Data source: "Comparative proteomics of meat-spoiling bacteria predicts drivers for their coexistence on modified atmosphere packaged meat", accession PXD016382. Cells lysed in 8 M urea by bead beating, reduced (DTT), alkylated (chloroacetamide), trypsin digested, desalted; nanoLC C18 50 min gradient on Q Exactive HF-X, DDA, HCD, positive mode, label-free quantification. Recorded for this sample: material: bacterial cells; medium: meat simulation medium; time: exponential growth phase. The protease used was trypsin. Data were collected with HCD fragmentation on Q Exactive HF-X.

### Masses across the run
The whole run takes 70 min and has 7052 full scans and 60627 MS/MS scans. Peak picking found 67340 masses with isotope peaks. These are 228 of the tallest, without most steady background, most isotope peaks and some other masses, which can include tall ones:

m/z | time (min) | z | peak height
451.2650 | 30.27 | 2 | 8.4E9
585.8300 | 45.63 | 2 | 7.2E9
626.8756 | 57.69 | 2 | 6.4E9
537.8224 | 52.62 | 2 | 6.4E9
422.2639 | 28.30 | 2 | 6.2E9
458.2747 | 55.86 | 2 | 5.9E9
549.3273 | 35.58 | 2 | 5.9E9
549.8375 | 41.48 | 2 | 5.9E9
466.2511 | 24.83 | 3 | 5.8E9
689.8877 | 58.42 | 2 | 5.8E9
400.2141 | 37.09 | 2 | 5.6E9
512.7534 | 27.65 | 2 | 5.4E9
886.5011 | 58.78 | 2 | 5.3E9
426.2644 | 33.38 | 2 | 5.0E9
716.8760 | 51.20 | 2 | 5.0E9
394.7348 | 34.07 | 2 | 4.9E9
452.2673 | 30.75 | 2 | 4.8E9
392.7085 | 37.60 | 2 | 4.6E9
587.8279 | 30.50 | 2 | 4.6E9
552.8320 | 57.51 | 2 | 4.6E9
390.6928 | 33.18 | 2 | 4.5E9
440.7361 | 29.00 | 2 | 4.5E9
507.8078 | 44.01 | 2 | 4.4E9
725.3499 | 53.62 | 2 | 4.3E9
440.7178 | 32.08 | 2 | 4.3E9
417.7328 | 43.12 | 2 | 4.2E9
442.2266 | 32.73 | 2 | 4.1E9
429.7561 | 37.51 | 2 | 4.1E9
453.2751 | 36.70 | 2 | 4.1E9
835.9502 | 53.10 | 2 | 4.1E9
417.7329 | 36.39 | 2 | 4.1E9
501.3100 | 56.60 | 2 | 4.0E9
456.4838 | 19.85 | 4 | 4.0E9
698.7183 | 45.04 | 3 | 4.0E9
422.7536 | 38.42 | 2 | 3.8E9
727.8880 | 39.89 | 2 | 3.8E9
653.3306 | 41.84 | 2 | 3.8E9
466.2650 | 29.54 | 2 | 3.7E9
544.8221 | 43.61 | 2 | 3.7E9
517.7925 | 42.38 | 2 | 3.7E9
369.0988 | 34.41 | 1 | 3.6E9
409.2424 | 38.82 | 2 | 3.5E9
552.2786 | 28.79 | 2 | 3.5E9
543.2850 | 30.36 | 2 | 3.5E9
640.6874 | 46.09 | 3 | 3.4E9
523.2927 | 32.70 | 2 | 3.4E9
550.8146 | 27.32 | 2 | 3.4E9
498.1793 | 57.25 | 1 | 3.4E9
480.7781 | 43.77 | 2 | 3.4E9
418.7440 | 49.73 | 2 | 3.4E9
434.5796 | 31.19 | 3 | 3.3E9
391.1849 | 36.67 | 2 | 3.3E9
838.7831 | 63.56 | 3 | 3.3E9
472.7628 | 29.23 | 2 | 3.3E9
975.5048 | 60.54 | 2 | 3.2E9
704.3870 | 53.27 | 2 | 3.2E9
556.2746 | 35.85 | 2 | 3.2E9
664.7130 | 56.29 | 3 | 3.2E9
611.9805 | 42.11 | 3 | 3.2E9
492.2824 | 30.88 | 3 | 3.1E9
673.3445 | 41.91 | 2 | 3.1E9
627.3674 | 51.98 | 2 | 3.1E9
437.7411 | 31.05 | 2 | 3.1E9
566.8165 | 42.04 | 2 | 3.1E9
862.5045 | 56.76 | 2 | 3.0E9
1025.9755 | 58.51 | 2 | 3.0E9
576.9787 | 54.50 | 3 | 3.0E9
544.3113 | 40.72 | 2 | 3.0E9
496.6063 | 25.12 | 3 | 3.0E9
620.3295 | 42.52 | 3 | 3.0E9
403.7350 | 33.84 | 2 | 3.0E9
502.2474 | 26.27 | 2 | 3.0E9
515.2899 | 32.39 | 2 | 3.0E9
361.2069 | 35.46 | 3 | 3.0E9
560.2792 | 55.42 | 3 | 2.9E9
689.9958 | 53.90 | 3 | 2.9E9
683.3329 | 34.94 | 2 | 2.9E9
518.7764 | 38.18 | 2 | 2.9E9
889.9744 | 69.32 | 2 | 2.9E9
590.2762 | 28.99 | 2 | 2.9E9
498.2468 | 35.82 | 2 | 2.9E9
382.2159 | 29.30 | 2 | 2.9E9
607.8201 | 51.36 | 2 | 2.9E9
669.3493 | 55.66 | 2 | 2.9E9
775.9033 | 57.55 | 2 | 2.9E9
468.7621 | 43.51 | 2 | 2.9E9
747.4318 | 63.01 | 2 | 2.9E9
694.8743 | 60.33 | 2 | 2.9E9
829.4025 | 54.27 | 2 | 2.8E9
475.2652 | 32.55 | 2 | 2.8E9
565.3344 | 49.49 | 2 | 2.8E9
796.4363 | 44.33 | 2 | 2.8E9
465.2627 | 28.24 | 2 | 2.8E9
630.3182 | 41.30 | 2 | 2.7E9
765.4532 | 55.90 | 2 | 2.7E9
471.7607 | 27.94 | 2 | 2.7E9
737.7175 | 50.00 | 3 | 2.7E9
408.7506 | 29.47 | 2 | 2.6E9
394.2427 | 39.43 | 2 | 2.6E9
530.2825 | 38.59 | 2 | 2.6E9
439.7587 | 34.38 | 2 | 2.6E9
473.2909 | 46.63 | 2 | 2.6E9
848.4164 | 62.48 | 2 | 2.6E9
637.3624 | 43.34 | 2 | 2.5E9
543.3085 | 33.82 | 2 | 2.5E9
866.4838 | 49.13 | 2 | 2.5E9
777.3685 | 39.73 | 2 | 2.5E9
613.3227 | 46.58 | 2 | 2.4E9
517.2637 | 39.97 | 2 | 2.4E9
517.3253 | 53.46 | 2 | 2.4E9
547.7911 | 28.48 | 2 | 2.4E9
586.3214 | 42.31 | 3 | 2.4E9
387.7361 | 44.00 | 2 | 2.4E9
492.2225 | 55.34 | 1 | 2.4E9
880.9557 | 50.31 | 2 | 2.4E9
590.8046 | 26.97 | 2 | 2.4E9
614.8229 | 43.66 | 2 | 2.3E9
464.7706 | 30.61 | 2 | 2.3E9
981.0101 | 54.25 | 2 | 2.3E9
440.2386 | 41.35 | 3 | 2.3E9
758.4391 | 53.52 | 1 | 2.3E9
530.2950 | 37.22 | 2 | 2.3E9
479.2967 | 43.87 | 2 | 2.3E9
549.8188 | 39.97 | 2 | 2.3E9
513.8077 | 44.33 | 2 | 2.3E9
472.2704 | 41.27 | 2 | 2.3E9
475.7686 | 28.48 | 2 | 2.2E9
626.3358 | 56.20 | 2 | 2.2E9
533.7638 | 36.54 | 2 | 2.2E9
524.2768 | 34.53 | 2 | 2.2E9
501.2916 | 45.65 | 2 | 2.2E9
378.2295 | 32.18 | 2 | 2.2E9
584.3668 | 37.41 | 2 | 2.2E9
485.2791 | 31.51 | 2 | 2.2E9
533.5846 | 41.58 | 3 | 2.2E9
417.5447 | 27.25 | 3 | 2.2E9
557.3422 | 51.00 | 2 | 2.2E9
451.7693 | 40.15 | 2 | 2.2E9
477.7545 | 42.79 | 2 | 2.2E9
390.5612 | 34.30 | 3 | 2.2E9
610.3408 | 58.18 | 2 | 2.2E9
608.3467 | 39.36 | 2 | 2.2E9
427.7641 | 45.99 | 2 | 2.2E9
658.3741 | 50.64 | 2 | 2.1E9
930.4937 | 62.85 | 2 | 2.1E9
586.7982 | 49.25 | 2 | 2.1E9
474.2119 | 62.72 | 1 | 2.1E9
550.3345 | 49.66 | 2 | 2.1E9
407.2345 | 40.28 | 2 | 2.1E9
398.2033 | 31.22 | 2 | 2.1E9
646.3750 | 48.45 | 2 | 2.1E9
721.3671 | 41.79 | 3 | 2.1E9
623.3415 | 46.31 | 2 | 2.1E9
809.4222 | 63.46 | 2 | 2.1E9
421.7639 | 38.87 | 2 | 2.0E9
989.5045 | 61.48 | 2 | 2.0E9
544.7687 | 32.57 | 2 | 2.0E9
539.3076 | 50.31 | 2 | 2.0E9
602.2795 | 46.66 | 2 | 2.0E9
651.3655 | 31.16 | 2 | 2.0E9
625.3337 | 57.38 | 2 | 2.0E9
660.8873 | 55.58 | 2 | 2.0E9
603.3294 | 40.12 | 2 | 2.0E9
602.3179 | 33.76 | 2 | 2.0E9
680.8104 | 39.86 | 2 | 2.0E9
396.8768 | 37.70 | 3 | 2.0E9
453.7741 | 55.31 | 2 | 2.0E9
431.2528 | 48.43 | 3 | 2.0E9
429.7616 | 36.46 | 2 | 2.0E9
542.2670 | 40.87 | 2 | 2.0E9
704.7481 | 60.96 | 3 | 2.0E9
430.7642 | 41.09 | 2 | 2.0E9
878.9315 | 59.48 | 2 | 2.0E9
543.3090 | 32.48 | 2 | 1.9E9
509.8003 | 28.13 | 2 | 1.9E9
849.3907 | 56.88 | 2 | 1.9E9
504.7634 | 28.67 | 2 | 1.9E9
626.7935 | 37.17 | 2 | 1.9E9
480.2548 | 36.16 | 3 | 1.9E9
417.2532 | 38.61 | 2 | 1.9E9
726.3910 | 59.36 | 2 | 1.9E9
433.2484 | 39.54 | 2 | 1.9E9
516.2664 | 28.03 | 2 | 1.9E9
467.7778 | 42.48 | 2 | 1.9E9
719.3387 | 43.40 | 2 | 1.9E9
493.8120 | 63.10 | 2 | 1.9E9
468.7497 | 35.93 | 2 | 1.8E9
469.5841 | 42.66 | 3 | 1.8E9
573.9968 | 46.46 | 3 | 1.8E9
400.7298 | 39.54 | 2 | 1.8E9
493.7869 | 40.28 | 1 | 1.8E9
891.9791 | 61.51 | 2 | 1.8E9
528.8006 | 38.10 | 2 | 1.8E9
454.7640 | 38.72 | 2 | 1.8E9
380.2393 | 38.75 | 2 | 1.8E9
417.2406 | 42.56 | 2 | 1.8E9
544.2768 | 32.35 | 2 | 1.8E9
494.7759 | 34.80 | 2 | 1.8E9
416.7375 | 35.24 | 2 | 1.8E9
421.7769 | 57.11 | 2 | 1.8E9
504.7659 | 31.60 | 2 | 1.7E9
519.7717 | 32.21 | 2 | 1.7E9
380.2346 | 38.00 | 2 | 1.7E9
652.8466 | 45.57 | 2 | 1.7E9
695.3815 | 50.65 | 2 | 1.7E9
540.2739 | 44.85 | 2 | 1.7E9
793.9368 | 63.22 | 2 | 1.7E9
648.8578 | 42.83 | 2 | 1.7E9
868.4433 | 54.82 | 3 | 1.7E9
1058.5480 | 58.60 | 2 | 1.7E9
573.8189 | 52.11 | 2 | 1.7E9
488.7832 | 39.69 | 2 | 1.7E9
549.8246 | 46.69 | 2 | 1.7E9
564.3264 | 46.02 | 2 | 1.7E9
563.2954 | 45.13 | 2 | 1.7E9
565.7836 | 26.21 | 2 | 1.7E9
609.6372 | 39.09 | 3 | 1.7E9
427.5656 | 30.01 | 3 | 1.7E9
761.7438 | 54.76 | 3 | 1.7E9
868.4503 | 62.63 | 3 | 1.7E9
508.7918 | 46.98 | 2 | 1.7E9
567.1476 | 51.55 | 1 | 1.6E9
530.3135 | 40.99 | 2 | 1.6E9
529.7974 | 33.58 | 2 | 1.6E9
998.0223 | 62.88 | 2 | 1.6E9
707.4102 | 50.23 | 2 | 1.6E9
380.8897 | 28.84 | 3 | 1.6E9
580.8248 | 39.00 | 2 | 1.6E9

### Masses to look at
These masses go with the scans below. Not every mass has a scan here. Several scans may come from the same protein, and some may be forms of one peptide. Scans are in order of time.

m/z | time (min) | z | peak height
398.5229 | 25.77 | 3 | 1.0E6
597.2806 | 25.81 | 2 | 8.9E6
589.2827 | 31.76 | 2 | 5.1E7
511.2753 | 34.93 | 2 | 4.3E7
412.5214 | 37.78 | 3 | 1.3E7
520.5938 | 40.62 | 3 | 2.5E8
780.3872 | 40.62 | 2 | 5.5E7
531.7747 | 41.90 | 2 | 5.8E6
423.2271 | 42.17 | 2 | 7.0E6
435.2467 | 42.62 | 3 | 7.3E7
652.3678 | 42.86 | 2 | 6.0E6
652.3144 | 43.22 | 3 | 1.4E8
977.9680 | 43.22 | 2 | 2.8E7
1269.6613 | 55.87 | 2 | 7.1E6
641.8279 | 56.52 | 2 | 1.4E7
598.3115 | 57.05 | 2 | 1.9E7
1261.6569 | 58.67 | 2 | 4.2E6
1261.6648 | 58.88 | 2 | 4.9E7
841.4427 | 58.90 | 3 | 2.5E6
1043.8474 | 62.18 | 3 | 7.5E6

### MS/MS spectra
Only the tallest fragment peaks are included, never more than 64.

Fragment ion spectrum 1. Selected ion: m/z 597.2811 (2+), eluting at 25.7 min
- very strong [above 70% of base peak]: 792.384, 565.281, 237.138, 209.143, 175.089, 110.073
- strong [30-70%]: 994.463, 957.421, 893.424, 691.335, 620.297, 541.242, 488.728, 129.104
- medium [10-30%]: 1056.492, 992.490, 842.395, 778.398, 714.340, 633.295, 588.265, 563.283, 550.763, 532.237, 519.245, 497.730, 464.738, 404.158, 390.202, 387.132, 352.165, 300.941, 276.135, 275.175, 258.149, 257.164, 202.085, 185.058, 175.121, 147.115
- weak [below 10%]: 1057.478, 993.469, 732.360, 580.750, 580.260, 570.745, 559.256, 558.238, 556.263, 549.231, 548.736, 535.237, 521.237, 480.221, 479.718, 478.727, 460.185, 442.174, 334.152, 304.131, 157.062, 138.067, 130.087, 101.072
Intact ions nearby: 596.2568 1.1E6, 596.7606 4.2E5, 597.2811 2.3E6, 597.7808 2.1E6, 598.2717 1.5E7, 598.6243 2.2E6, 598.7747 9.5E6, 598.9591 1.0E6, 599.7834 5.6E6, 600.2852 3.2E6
Peak annotations: 175.121 y1 +R | 842.395 y7 | 957.421 y8 +D | 1056.492 y9 +V | 237.138 b2 +HV | 352.165 b3 +D | 480.221 b4 +Q | 778.398 y7-CH4SO | 893.424 y8-CH4SO | 992.490 y9-CH4SO | 334.152 b3-H2O | 209.143 a2 | 565.281 parent-CH4SO++ | 101.072 immonium Q | 110.073 immonium H
Proposed peptide: HVDQSFGM(ox)TR (99%)
Source protein: Peptide methionine sulfoxide reductase MsrB (msrB, A0AB35G0F3)

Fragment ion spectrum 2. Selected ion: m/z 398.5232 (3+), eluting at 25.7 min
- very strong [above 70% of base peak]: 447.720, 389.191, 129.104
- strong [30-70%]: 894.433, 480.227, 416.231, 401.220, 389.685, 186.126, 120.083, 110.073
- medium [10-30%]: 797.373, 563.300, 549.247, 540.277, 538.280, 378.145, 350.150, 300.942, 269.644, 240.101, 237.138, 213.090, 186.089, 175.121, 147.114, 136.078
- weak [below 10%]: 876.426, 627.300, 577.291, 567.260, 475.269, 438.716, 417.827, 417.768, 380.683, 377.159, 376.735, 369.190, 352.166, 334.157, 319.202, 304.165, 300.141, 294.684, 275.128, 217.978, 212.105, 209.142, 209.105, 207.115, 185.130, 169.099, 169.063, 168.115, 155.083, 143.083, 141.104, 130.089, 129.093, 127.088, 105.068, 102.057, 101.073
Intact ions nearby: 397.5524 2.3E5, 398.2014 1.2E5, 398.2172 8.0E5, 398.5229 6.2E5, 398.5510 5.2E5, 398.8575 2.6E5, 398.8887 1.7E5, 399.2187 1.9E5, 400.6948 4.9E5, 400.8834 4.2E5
The same neutral mass as scan 1, in a different charge state and at about the same time. Shared peaks include scan 1's b2, b3, b4 and y1.
Peak annotations: 175.121 y1 +R | 212.105 y3++ +M(ox)T | 627.300 y5 +FG | 237.138 b2 +HV | 352.166 b3 +D | 480.227 b4 +Q | 567.260 b5 +S | 416.231 y4-CH4SO | 563.300 y5-CH4SO | 334.157 b3-H2O | 549.247 b5-H2O | 275.128 b5-H2O++ | 209.142 a2 | 101.073 immonium Q | 110.073 immonium H | 120.083 immonium F
Proposed peptide: HVDQSFGM(ox)TR (99%)
Source protein: Peptide methionine sulfoxide reductase MsrB (msrB, A0AB35G0F3)

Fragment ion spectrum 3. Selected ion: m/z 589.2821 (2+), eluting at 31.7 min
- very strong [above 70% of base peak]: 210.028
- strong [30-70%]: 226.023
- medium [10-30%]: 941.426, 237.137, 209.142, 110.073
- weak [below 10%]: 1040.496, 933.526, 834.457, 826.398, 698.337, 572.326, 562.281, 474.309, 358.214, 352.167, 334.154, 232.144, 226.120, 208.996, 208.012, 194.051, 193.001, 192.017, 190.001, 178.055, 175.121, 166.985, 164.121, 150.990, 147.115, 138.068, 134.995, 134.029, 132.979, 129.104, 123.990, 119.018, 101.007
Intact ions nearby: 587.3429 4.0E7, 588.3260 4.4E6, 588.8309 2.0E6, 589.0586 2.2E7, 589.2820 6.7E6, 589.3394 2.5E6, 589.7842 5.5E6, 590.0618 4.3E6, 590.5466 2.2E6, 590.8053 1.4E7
Against scan 1, the neutral mass is about 16.00 Da lighter. Recurring here: that scan's b2, b3 and y1. Moved by the same mass: scan 1's y7 to 826.398, y8 to 941.426, y9 to 1040.496.
Peak annotations: 175.121 y1 +R | 698.337 y6 | 826.398 y7 +Q | 941.426 y8 +D | 1040.496 y9 +V | 237.137 b2 +HV | 352.167 b3 +D | 334.154 b3-H2O | 209.142 a2 | 110.073 immonium H
Proposed peptide: HVDQSFGMTR (99%)
Source protein: Peptide methionine sulfoxide reductase MsrB (msrB, A0AB35G0F3)

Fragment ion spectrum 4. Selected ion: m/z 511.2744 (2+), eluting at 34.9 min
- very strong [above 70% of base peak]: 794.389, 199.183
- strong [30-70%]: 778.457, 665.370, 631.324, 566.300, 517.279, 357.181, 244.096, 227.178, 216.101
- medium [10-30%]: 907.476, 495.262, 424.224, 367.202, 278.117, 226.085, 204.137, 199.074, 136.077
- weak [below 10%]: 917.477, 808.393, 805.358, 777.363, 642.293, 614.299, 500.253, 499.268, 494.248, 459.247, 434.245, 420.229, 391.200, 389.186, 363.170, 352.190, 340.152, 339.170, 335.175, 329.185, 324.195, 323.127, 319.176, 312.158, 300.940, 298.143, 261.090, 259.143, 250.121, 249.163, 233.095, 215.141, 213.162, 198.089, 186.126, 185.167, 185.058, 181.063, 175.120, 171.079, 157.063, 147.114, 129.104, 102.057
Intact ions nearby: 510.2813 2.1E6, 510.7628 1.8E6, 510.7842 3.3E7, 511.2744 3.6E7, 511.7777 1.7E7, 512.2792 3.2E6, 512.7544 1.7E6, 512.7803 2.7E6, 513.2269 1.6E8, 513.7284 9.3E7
Peak annotations: 147.114 y1 +K | 204.137 y2 +G | 367.202 y3 +Y | 424.224 y4 +G | 495.262 y5 +A | 566.300 y6 +A | 665.370 y7 +V | 778.457 y8 +L | 244.096 b2 +NE | 357.181 b3 +L | 129.104 y1-H2O | 186.126 y2-H2O | 226.085 b2-H2O | 339.170 b3-H2O | 340.152 b3-NH3 | 216.101 a2 | 329.185 a3 | 185.167 int. LV-CO | 213.162 int. LV | 278.117 int. GYG | 363.170 int. AAGY | 102.057 immonium E | 136.077 immonium Y
Proposed peptide: NELVAAGYGK (99%)
Source protein: Peptide methionine sulfoxide reductase MsrB (msrB, A0AB35G0F3)
Another precursor seems to contribute: IIYNPTSGR, charge 2, m/z 510.78; its peaks: 175.120 y1 | 227.178 b2 | 319.176 y3 | 517.279 y5 | 631.324 y6 | 794.389 y7 | 907.476 y8

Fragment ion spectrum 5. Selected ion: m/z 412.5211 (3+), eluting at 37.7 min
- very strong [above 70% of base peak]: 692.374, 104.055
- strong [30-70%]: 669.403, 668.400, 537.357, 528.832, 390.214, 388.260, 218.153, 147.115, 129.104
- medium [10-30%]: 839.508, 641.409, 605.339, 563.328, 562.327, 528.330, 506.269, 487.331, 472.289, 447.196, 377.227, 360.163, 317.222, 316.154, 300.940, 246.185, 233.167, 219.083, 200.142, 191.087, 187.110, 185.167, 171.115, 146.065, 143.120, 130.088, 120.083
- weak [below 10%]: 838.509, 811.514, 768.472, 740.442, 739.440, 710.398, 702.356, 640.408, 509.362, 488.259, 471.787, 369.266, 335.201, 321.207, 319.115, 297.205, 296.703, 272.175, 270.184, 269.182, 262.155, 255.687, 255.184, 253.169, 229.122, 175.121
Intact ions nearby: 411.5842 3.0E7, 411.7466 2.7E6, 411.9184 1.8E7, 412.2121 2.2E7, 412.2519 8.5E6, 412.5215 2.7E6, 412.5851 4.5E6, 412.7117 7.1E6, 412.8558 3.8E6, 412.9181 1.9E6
Peak annotations: none made
Proposed peptide: unknown

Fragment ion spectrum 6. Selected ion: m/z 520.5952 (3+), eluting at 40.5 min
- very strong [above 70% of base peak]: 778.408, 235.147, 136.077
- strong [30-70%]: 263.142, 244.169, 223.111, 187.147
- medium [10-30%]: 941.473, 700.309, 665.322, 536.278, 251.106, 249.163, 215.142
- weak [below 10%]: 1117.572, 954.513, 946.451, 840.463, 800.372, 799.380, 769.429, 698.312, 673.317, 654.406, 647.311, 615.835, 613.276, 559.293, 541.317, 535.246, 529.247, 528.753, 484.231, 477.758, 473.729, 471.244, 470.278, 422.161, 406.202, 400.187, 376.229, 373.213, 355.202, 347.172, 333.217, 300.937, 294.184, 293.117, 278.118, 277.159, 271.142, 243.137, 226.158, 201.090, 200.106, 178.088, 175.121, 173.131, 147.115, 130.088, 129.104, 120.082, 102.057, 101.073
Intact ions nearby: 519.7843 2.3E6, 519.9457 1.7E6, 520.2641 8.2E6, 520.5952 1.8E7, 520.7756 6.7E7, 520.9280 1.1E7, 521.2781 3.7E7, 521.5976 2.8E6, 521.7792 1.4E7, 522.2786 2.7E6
Peak annotations: 175.121 y1 +R | 347.172 y3 +GD | 484.231 y4 +H | 613.276 y5 +E | 700.309 y6 +S | 799.380 y7 +V | 946.451 y8 +F | 473.729 y8++ | 406.202 y11+++ +AAQ | 673.317 y12++ +E | 215.142 b2 +TL | 528.753 y9-H2O++ | 529.247 y9-NH3++ | 187.147 a2 | 101.073 immonium Q | 102.057 immonium E | 120.082 immonium F
Proposed peptide: TLEAAQFVSEHGDR (90%)
Source protein: Alkyl hydroperoxide reductase C (KII88_07190, A0AB35G026)

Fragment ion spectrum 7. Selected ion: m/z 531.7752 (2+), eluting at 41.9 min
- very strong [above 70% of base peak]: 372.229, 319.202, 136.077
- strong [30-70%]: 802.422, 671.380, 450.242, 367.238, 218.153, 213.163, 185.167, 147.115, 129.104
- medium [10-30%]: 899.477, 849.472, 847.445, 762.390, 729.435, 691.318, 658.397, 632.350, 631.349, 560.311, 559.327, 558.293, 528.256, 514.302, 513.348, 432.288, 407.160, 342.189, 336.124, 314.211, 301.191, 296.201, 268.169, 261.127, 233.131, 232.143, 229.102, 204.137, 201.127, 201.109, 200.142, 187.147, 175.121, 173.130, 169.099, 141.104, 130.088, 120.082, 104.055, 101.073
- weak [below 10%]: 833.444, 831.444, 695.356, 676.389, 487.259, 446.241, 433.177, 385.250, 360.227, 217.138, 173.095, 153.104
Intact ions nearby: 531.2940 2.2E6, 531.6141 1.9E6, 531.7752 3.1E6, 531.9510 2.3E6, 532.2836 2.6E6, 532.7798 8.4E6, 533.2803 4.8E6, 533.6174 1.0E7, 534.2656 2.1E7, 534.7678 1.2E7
Peak annotations: 147.115 y1 +K | 204.137 y2 +G | 372.229 y4 +PA | 487.259 y5 +D | 558.293 y6 +A | 671.380 y7 +L | 802.422 y8 +M | 899.477 y9 +P | 450.242 y9++ | 261.127 b2 +YP | 691.318 b6 | 129.104 y1-H2O | 130.088 y1-NH3 | 233.131 a2 | 342.189 int. PML | 528.256 int. PMLAD | 104.055 immonium M | 136.077 immonium Y
Proposed peptide: YPMLADPAGK (99%)
Source protein: Alkyl hydroperoxide reductase C (KII88_07190, A0AB35G026)

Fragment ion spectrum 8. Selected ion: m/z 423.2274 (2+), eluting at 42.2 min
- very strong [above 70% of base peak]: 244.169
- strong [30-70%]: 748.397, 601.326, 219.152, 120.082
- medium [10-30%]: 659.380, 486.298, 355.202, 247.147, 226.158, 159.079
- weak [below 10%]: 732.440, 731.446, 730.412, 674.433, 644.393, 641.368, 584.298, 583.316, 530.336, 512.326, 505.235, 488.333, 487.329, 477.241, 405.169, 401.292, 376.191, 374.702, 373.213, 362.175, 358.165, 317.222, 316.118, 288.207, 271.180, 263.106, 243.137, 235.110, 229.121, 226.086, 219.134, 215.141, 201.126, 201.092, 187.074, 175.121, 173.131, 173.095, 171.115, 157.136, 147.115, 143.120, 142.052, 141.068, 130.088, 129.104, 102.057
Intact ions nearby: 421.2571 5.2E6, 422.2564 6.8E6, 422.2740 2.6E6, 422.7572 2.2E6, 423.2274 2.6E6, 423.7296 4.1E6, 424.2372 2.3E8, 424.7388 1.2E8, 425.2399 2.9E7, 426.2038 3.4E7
Peak annotations: 175.121 y1 +R | 288.207 y2 +L | 401.292 y3 +I | 530.336 y4 +E | 659.380 y5 +E | 730.412 y6 +A | 187.074 b2 +N(deam)A | 316.118 b3 +E | 271.180 y2-NH3 | 512.326 y4-H2O | 641.368 y5-H2O | 159.079 a2 | 102.057 immonium E
Proposed peptide: N(deam)AEEILR (90%)
Source protein: Alkyl hydroperoxide reductase C (KII88_07190, A0AB35G026)

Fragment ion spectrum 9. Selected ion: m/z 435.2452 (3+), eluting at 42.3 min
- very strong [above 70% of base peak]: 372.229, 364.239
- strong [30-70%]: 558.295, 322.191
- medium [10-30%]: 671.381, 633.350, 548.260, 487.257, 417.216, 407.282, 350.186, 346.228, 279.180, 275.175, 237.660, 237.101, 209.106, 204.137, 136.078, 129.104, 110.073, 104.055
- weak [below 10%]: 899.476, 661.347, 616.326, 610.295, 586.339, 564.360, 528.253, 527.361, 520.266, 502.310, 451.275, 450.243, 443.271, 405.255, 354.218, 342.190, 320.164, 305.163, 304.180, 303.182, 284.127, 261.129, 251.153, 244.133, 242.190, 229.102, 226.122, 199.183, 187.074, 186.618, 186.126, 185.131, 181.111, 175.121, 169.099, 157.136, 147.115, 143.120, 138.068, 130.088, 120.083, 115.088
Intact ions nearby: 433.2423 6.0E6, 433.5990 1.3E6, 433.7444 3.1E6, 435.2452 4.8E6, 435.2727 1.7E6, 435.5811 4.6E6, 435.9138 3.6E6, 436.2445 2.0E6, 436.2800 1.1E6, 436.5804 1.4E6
Compared with scan 7, this peptide measures about 241.18 Da heavier. Recurring here: scan 7's y1, y2, y4, y5, y6, y7, y9 and y9++. Moved by the same mass: that scan's b2 to 502.310 (b4 here).
Peak annotations: 147.115 y1 +K | 204.137 y2 +G | 275.175 y3 +A | 372.229 y4 +P | 186.618 y4++ | 487.257 y5 +D | 244.133 y5++ | 558.295 y6 +A | 671.381 y7 +L | 899.476 y9 +PM | 450.243 y9++ | 242.190 b2 +IK | 405.255 b3 +Y | 502.310 b4 +P | 633.350 b5 +M | 129.104 y1-H2O | 130.088 y1-NH3 | 186.126 y2-H2O | 354.218 y4-H2O | 616.326 b5-NH3 | 226.122 int. PAG | 284.127 int. ADP | 342.190 int. PML | 520.266 int. KYPM | 528.253 int. PMLAD | 104.055 immonium M | 136.078 immonium Y
Proposed peptide: IKYPMLADPAGK (99%)
Source protein: Alkyl hydroperoxide reductase C (KII88_07190, A0AB35G026)

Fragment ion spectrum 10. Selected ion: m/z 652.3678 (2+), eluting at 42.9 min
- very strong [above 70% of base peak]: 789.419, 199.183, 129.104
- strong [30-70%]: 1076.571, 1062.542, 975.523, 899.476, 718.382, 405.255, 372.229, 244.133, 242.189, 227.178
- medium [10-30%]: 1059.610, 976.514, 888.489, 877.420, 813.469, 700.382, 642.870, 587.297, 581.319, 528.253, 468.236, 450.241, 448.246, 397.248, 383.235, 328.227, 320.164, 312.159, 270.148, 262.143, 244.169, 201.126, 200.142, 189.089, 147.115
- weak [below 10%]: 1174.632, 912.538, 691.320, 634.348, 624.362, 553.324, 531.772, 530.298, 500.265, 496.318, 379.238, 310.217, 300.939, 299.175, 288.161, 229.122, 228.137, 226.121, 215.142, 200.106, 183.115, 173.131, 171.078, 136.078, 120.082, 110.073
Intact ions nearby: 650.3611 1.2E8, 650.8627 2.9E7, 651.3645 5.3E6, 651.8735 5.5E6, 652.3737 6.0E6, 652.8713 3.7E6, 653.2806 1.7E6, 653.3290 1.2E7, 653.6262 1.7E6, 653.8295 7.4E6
Same neutral mass as scan 9, at another charge. Shared peaks include scan 9's b2, b3, y1, y4, y9 and y9++.
Peak annotations: 147.115 y1 +K | 372.229 y4 +PAG | 899.476 y9 | 450.241 y9++ | 1062.542 y10 +Y | 531.772 y10++ | 242.189 b2 +IK | 405.255 b3 +Y | 129.104 y1-H2O | 136.078 immonium Y
Proposed peptide: IKYPMLADPAGK (90%)
Source protein: Alkyl hydroperoxide reductase C (KII88_07190, A0AB35G026)
Another precursor seems to contribute: LLTSVAGNVSVDK, charge 2, m/z 651.88; its peaks: 227.178 b2 | 262.143 y2 | 328.227 b3 | 448.246 y4 | 718.382 y7 | 789.419 y8 | 888.489 y9 | 975.523 y10 | 1076.571 y11

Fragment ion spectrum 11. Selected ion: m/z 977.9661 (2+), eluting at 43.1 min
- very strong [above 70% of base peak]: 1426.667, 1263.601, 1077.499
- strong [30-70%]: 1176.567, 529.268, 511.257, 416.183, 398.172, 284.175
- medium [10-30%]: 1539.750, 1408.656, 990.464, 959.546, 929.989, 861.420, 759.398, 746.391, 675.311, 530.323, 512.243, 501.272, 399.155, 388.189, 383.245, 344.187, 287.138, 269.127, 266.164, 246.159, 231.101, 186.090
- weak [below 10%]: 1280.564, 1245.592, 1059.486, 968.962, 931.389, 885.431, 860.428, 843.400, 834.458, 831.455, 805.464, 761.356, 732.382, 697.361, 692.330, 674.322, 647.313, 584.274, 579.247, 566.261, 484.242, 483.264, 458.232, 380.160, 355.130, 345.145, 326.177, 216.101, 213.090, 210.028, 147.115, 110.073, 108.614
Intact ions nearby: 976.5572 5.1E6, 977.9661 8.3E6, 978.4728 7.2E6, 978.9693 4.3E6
Peak annotations: 147.115 y1 +K | 284.175 y2 +H | 383.245 y3 +V | 746.391 y6 +SEF | 861.420 y7 +D | 990.464 y8 +E | 1077.499 y9 +S | 1176.567 y10 +V | 1263.601 y11 +S | 1426.667 y12 +Y | 1539.750 y13 +I | 885.431 y15++ +TE | 186.090 b2 +AN | 287.138 b3 +T | 416.183 b4 +E | 529.268 b5 +I | 692.330 b6 +Y | 266.164 y2-H2O | 1059.486 y9-H2O | 1245.592 y11-H2O | 1408.656 y12-H2O | 269.127 b3-H2O | 398.172 b4-H2O | 399.155 b4-NH3 | 511.257 b5-H2O | 512.243 b5-NH3 | 674.322 b6-H2O | 675.311 b6-NH3 | 761.356 b7-H2O | 860.428 b8-H2O | 388.189 a4 | 501.272 a5 | 968.962 parent-H2O++ | 213.090 int. TE-H2O | 216.101 int. NT | 231.101 int. TE | 326.177 int. TEI-H2O | 344.187 int. TEI | 345.145 int. NTE | 458.232 int. NTEI | 110.073 immonium H
Proposed peptide: ANTEIYSVSEDSEFVHK (99%)
Source protein: Alkyl hydroperoxide reductase C (KII88_07190, A0AB35G026)

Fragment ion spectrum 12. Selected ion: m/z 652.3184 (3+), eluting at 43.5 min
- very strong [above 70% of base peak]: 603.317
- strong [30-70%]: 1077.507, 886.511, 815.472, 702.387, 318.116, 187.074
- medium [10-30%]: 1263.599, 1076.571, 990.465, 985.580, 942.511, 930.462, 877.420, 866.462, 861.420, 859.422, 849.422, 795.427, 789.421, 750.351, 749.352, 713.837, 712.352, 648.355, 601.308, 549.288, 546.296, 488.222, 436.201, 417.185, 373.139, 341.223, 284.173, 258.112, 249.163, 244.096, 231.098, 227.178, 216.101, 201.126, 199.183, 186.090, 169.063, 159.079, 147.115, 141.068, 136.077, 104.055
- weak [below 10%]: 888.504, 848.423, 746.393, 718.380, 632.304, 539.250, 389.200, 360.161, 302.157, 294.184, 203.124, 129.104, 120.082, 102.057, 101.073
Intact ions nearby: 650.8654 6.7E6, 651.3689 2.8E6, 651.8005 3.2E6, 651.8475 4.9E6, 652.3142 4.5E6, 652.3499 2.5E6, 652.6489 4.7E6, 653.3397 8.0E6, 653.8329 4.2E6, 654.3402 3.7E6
The same neutral mass as scan 11, at another charge and at about the same time. Shared peaks include scan 11's b2, y1, y2, y6, y7, y8, y9 and y11.
Peak annotations: 147.115 y1 +K | 284.173 y2 +H | 746.393 y6 | 861.420 y7 +D | 990.465 y8 +E | 1077.507 y9 +S | 539.250 y9++ | 1263.599 y11 +SV | 632.304 y11++ | 713.837 y12++ +Y | 186.090 b2 +AN | 129.104 y1-H2O | 169.063 b2-NH3 | 102.057 immonium E | 120.082 immonium F | 136.077 immonium Y
Proposed peptide: ANTEIYSVSEDSEFVHK (90%)
Source protein: Alkyl hydroperoxide reductase C (KII88_07190, A0AB35G026)
Another precursor seems to contribute: GEMVALVGPTGSGK, charge 2, m/z 651.85; its peaks: 187.074 b2 | 318.116 b3 | 417.185 b4 | 488.222 b5 | 546.296 y6 | 601.308 b6 | 603.317 y7 | 702.387 y8 | 815.472 y9 | 886.511 y10 | 985.580 y11

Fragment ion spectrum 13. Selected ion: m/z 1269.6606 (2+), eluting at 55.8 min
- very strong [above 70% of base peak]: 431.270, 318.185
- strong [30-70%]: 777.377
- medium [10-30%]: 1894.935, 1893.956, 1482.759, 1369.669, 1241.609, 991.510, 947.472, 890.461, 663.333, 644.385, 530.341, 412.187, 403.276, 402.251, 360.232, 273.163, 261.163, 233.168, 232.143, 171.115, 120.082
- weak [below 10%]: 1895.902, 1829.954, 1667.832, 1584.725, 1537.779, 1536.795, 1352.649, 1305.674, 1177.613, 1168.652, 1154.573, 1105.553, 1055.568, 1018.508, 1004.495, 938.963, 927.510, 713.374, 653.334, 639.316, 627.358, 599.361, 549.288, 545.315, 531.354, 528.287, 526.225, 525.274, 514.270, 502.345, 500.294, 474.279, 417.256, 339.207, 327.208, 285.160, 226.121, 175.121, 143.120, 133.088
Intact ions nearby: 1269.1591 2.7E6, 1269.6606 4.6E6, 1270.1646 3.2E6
Peak annotations: 175.121 y1 +R | 232.143 y2 +G | 402.251 y4 +GI | 549.288 y5 +M(ox) | 663.333 y6 +N | 777.377 y7 +N | 890.461 y8 +I | 991.510 y9 +T | 1154.573 y10 +Y | 1241.609 y11 +S | 1369.669 y12 +Q | 1482.759 y13 +I | 1667.832 y15 +GQ | 947.472 y17++ +PE | 1004.495 y18++ +N | 171.115 b2 +AV | 318.185 b3 +F | 431.270 b4 +I | 530.341 b5 +V | 644.385 b6 +N | 927.510 b9 +PEG | 1055.568 b10 +Q | 1168.652 b11 +I | 713.374 y7-CH4SO | 1177.613 y11-CH4SO | 1305.674 y12-CH4SO | 1352.649 y12-NH3 | 938.963 y17-NH3++ | 627.358 b6-NH3 | 143.120 a2 | 403.276 a4 | 502.345 a5 | 233.168 int. FI-CO | 261.163 int. FI | 327.208 int. IVN | 360.232 int. VFI | 412.187 int. PEGQ | 474.279 int. FIVN | 525.274 int. PEGQI | 653.334 int. PEGQIQ | 120.082 immonium F
Proposed peptide: AVFIVNPEGQIQSYTINNM(ox)GIGR via the M+1 peak (99%)
Source protein: Alkyl hydroperoxide reductase C (KII88_07190, A0AB35G026)

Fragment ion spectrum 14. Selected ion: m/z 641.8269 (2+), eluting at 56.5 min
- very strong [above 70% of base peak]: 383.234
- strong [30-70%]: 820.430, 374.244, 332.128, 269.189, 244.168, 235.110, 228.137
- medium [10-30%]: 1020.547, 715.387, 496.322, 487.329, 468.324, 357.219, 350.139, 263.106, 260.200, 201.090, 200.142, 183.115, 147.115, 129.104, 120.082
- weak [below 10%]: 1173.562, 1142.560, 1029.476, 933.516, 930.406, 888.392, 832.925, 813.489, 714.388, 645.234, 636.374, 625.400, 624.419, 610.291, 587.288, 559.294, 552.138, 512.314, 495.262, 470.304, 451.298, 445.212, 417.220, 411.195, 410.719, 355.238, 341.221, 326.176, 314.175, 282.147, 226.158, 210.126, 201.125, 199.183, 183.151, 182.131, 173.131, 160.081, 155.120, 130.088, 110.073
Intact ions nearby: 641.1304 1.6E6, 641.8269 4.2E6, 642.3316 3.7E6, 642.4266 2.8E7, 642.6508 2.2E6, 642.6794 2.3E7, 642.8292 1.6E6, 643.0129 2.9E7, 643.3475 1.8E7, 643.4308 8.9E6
Peak annotations: 495.262 y5 | 610.291 y6 +D | 820.430 y8 +PI | 410.719 y8++ | 933.516 y9 +L | 1020.547 y10 +S | 263.106 b2 +DF | 350.139 b3 +S | 332.128 b3-H2O | 445.212 b4-H2O | 235.110 a2 | 326.176 int. PID | 587.288 int. PIDGGF | 120.082 immonium F
Proposed peptide: DFSLPIDGGFKS (90%)
Source protein: Integral membrane protein (KII88_06355, A0AB35FZS4)

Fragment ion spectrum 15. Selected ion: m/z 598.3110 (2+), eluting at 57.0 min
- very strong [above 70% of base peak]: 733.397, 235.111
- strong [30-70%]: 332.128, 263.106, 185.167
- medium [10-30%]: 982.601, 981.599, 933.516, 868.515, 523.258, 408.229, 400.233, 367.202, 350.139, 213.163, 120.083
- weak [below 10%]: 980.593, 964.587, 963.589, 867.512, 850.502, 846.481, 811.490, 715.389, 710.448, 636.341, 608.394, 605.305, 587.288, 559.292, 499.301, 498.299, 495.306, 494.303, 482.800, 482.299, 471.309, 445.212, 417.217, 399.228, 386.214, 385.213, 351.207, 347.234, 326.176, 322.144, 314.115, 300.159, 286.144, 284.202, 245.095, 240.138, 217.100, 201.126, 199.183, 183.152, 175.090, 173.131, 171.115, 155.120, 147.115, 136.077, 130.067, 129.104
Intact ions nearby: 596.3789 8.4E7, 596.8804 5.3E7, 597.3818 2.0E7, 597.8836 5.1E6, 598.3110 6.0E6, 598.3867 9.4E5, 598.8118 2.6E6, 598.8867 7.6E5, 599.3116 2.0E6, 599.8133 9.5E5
Compared with scan 14, the neutral mass is about 87.03 Da lighter. Recurring here: scan 14's b2 and b3. Shifted by that mass, divided by the ion's charge: scan 14's y5 to 408.229 (y4 here), y6 to 523.258 (y5 here), y8 to 733.397 (y7 here), y8++ to 367.202 (y7++ here), y9 to 846.481 (y8 here).
Peak annotations: 147.115 y1 +K | 351.207 y3 +GF | 408.229 y4 +G | 523.258 y5 +D | 636.341 y6 +I | 733.397 y7 +P | 367.202 y7++ | 846.481 y8 +L | 933.516 y9 +S | 263.106 b2 +DF | 350.139 b3 +S | 129.104 y1-H2O | 715.389 y7-H2O | 245.095 b2-H2O | 332.128 b3-H2O | 445.212 b4-H2O | 235.111 a2 | 322.144 a3 | 173.131 int. SL-CO | 201.126 int. SL | 286.144 int. IDG | 326.176 int. PID | 587.288 int. PIDGGF | 120.083 immonium F
Proposed peptide: DFSLPIDGGFK (99%)
Source protein: Integral membrane protein (KII88_06355, A0AB35FZS4)

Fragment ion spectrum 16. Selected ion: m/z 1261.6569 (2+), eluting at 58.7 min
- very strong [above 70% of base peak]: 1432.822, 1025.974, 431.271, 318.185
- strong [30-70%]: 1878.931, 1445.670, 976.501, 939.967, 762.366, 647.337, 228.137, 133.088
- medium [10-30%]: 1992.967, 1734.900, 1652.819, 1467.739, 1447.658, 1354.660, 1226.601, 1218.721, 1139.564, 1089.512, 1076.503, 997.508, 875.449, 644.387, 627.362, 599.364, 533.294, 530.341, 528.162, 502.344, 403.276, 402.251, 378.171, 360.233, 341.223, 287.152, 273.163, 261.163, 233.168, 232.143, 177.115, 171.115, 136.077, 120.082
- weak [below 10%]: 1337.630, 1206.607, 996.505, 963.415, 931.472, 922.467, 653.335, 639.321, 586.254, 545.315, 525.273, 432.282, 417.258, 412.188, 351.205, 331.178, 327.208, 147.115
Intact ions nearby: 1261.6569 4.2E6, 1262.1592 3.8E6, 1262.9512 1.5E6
Peak annotations: 232.143 y2 +GR | 402.251 y4 +GI | 533.294 y5 +M | 647.337 y6 +N | 762.366 y7 +N(deam) | 875.449 y8 +I | 976.501 y9 +T | 1139.564 y10 +Y | 1226.601 y11 +S | 1354.660 y12 +Q | 1467.739 y13 +I | 1652.819 y15 +GQ | 1878.931 y17 +PE | 939.967 y17++ | 1992.967 y18 +N | 171.115 b2 +AV | 318.185 b3 +F | 431.271 b4 +I | 530.341 b5 +V | 644.387 b6 +N | 1337.630 y12-NH3 | 627.362 b6-NH3 | 403.276 a4 | 502.344 a5 | 228.137 int. GIG | 233.168 int. FI-CO | 261.163 int. FI | 327.208 int. IVN | 360.233 int. VFI | 412.188 int. PEGQ | 525.273 int. PEGQI | 653.335 int. PEGQIQ | 120.082 immonium F | 136.077 immonium Y
Proposed peptide: AVFIVNPEGQIQSYTIN(deam)NMGIGR (98%)
Source protein: Alkyl hydroperoxide reductase C (KII88_07190, A0AB35G026)

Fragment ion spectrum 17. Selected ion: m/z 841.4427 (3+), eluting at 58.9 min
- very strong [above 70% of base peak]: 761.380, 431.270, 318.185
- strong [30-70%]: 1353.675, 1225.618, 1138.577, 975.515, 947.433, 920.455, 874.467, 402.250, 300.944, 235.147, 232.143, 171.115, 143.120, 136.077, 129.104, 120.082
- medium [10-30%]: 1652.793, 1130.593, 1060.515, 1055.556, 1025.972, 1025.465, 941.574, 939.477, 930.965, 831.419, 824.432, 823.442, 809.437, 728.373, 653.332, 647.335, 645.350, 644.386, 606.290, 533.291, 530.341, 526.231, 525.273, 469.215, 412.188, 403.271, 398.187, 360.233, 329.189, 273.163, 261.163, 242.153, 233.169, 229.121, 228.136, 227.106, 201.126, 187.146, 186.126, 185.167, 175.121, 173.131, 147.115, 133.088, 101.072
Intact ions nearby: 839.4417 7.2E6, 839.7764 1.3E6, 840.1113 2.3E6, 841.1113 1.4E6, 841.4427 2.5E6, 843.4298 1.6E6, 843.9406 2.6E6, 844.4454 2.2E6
Peak annotations: 175.121 y1 +R | 232.143 y2 +G | 402.250 y4 +GI | 533.291 y5 +M | 647.335 y6 +N | 761.380 y7 +N | 874.467 y8 +I | 975.515 y9 +T | 1138.577 y10 +Y | 1225.618 y11 +S | 1353.675 y12 +Q | 939.477 y17++ | 171.115 b2 +AV | 318.185 b3 +F | 431.270 b4 +I | 530.341 b5 +V | 644.386 b6 +N | 1055.556 b10 | 930.965 y17-NH3++ | 143.120 a2 | 227.106 int. PE | 228.136 int. IN | 233.169 int. FI-CO | 242.153 int. QI | 261.163 int. FI | 360.233 int. VFI | 412.188 int. PEGQ | 525.273 int. PEGQI | 653.332 int. PEGQIQ | 101.072 immonium Q | 120.082 immonium F | 136.077 immonium Y
Proposed peptide: AVFIVNPEGQIQSYTINNMGIGR via the M+1 peak (99%)
Source protein: Alkyl hydroperoxide reductase C (KII88_07190, A0AB35G026)

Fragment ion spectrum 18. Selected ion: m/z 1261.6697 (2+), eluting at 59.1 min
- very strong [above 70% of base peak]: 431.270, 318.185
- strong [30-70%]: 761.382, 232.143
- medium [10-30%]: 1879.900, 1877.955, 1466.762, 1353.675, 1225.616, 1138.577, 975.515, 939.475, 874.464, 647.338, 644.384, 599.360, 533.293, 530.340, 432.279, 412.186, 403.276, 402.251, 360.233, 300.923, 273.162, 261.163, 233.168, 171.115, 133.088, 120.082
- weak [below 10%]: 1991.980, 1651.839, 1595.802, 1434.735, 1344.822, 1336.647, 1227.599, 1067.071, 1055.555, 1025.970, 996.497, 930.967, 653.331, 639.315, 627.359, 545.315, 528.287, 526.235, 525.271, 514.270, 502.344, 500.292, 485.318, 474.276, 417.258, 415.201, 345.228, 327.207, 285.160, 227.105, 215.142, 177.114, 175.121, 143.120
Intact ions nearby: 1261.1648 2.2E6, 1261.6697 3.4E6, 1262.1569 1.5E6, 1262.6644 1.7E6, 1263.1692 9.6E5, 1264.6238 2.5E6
Peak annotations: 175.121 y1 +R | 232.143 y2 +G | 345.228 y3 +I | 402.251 y4 +G | 533.293 y5 +M | 647.338 y6 +N | 761.382 y7 +N | 874.464 y8 +I | 975.515 y9 +T | 1138.577 y10 +Y | 1225.616 y11 +S | 1353.675 y12 +Q | 1466.762 y13 +I | 1651.839 y15 +GQ | 1877.955 y17 +PE | 939.475 y17++ | 1991.980 y18 +N | 996.497 y18++ | 171.115 b2 +AV | 318.185 b3 +F | 431.270 b4 +I | 530.340 b5 +V | 644.384 b6 +N | 1055.555 b10 | 1336.647 y12-NH3 | 930.967 y17-NH3++ | 627.359 b6-NH3 | 143.120 a2 | 403.276 a4 | 502.344 a5 | 215.142 int. TI | 227.105 int. PE | 233.168 int. FI-CO | 261.163 int. FI | 327.207 int. IVN | 360.233 int. VFI | 412.186 int. PEGQ | 474.276 int. FIVN | 525.271 int. PEGQI | 653.331 int. PEGQIQ | 120.082 immonium F
Proposed peptide: AVFIVNPEGQIQSYTINNMGIGR via the M+1 peak (99%)
Source protein: Alkyl hydroperoxide reductase C (KII88_07190, A0AB35G026)

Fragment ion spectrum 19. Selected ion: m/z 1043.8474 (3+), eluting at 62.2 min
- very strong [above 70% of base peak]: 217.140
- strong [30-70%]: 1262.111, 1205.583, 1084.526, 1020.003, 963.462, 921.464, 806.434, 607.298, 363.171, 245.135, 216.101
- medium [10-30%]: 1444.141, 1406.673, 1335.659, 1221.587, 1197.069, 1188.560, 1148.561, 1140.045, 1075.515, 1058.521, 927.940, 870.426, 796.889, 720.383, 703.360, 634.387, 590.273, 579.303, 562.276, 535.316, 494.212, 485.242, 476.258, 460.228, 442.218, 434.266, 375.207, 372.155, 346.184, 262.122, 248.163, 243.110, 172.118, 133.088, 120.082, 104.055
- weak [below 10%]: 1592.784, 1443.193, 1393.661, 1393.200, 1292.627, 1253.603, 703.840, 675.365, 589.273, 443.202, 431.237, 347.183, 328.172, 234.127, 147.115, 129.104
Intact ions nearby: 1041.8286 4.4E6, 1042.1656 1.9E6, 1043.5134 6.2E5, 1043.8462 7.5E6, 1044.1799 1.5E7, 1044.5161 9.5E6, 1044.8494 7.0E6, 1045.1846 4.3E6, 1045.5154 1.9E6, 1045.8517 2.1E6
Peak annotations: 147.115 y1 +K | 248.163 y2 +T | 434.266 y4 +SV | 535.316 y5 +T | 634.387 y6 +V | 375.207 y7++ +D | 806.434 y8 +G | 921.464 y9 +N(deam) | 1058.521 y10 +H | 1221.587 y11 +Y | 1292.627 y12 +A | 1406.673 y13 +N | 703.840 y13++ | 1592.784 y15 +SV | 796.889 y15++ | 870.426 y16++ +F | 927.940 y17++ +D | 963.462 y18++ +A | 1020.003 y19++ +I | 1084.526 y20++ +E | 1148.561 y21++ +Q | 1205.583 y22++ +N | 1262.111 y23++ +I | 1335.659 y24++ +F | 1443.193 y26++ +TN | 245.135 b2 +MI | 346.184 b3 +T | 460.228 b4 +N | 607.298 b5 +F | 720.383 b6 +I | 129.104 y1-H2O | 1075.515 y20-H2O++ | 1140.045 y21-NH3++ | 1197.069 y22-NH3++ | 1253.603 y23-NH3++ | 328.172 b3-H2O | 442.218 b4-H2O | 443.202 b4-NH3 | 590.273 b5-NH3 | 703.360 b6-NH3 | 217.140 a2 | 579.303 a5 | 216.101 int. TN | 234.127 int. NF-CO | 243.110 int. NQ | 262.122 int. NF | 363.171 int. TNF | 372.155 int. NQE | 476.258 int. ITNF | 485.242 int. INQE | 104.055 immonium M | 120.082 immonium F
Proposed peptide: MITNFINQEIADFSVNAYHN(deam)GDVTSVTK (99%)
Source protein: Alkyl hydroperoxide reductase C (KII88_07190, A0AB35G026)

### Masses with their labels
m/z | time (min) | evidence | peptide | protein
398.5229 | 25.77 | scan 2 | HVDQSFGM(ox)TR | msrB
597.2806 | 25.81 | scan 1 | HVDQSFGM(ox)TR | msrB
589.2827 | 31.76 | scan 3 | HVDQSFGMTR | msrB
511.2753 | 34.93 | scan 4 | NELVAAGYGK | msrB
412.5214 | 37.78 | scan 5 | no label | -
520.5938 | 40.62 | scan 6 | TLEAAQFVSEHGDR | Alkyl hydroperoxide reductase C (A0AB35G026)
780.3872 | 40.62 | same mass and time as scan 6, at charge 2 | TLEAAQFVSEHGDR | Alkyl hydroperoxide reductase C (A0AB35G026)
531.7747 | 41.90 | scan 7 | YPMLADPAGK | Alkyl hydroperoxide reductase C (A0AB35G026)
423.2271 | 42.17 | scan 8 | N(deam)AEEILR | Alkyl hydroperoxide reductase C (A0AB35G026)
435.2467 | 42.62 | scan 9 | IKYPMLADPAGK | Alkyl hydroperoxide reductase C (A0AB35G026)
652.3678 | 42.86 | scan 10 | IKYPMLADPAGK | Alkyl hydroperoxide reductase C (A0AB35G026)
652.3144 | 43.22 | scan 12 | ANTEIYSVSEDSEFVHK | Alkyl hydroperoxide reductase C (A0AB35G026)
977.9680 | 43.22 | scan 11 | ANTEIYSVSEDSEFVHK | Alkyl hydroperoxide reductase C (A0AB35G026)
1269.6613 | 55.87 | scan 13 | AVFIVNPEGQIQSYTINNM(ox)GIGR via the M+1 peak | Alkyl hydroperoxide reductase C (A0AB35G026)
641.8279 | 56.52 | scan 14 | DFSLPIDGGFKS | Integral membrane protein (A0AB35FZS4)
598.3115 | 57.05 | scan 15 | DFSLPIDGGFK | Integral membrane protein (A0AB35FZS4)
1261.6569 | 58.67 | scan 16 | AVFIVNPEGQIQSYTIN(deam)NMGIGR | Alkyl hydroperoxide reductase C (A0AB35G026)
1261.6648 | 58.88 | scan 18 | AVFIVNPEGQIQSYTINNMGIGR via the M+1 peak | Alkyl hydroperoxide reductase C (A0AB35G026)
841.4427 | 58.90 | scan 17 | AVFIVNPEGQIQSYTINNMGIGR via the M+1 peak | Alkyl hydroperoxide reductase C (A0AB35G026)
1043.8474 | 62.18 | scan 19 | MITNFINQEIADFSVNAYHN(deam)GDVTSVTK | Alkyl hydroperoxide reductase C (A0AB35G026)

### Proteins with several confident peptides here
- Scans 1, 2, 3 and 4: 2 peptides of Peptide methionine sulfoxide reductase MsrB (msrB, A0AB35G0F3). These scans cover residues 80-89 and 130-139 of its 145 residues.
- Scans 6, 7, 8, 9, 10, 11, 12, 13, 16, 17, 18 and 19: 7 peptides of Alkyl hydroperoxide reductase C (KII88_07190, A0AB35G026). These scans cover residues 1-28, 66-82, 94-105 and 123-166 of its 189 residues.
- Scans 14 and 15: 2 peptides of Integral membrane protein (KII88_06355, A0AB35FZS4). These scans cover residues 134-145 of its 145 residues.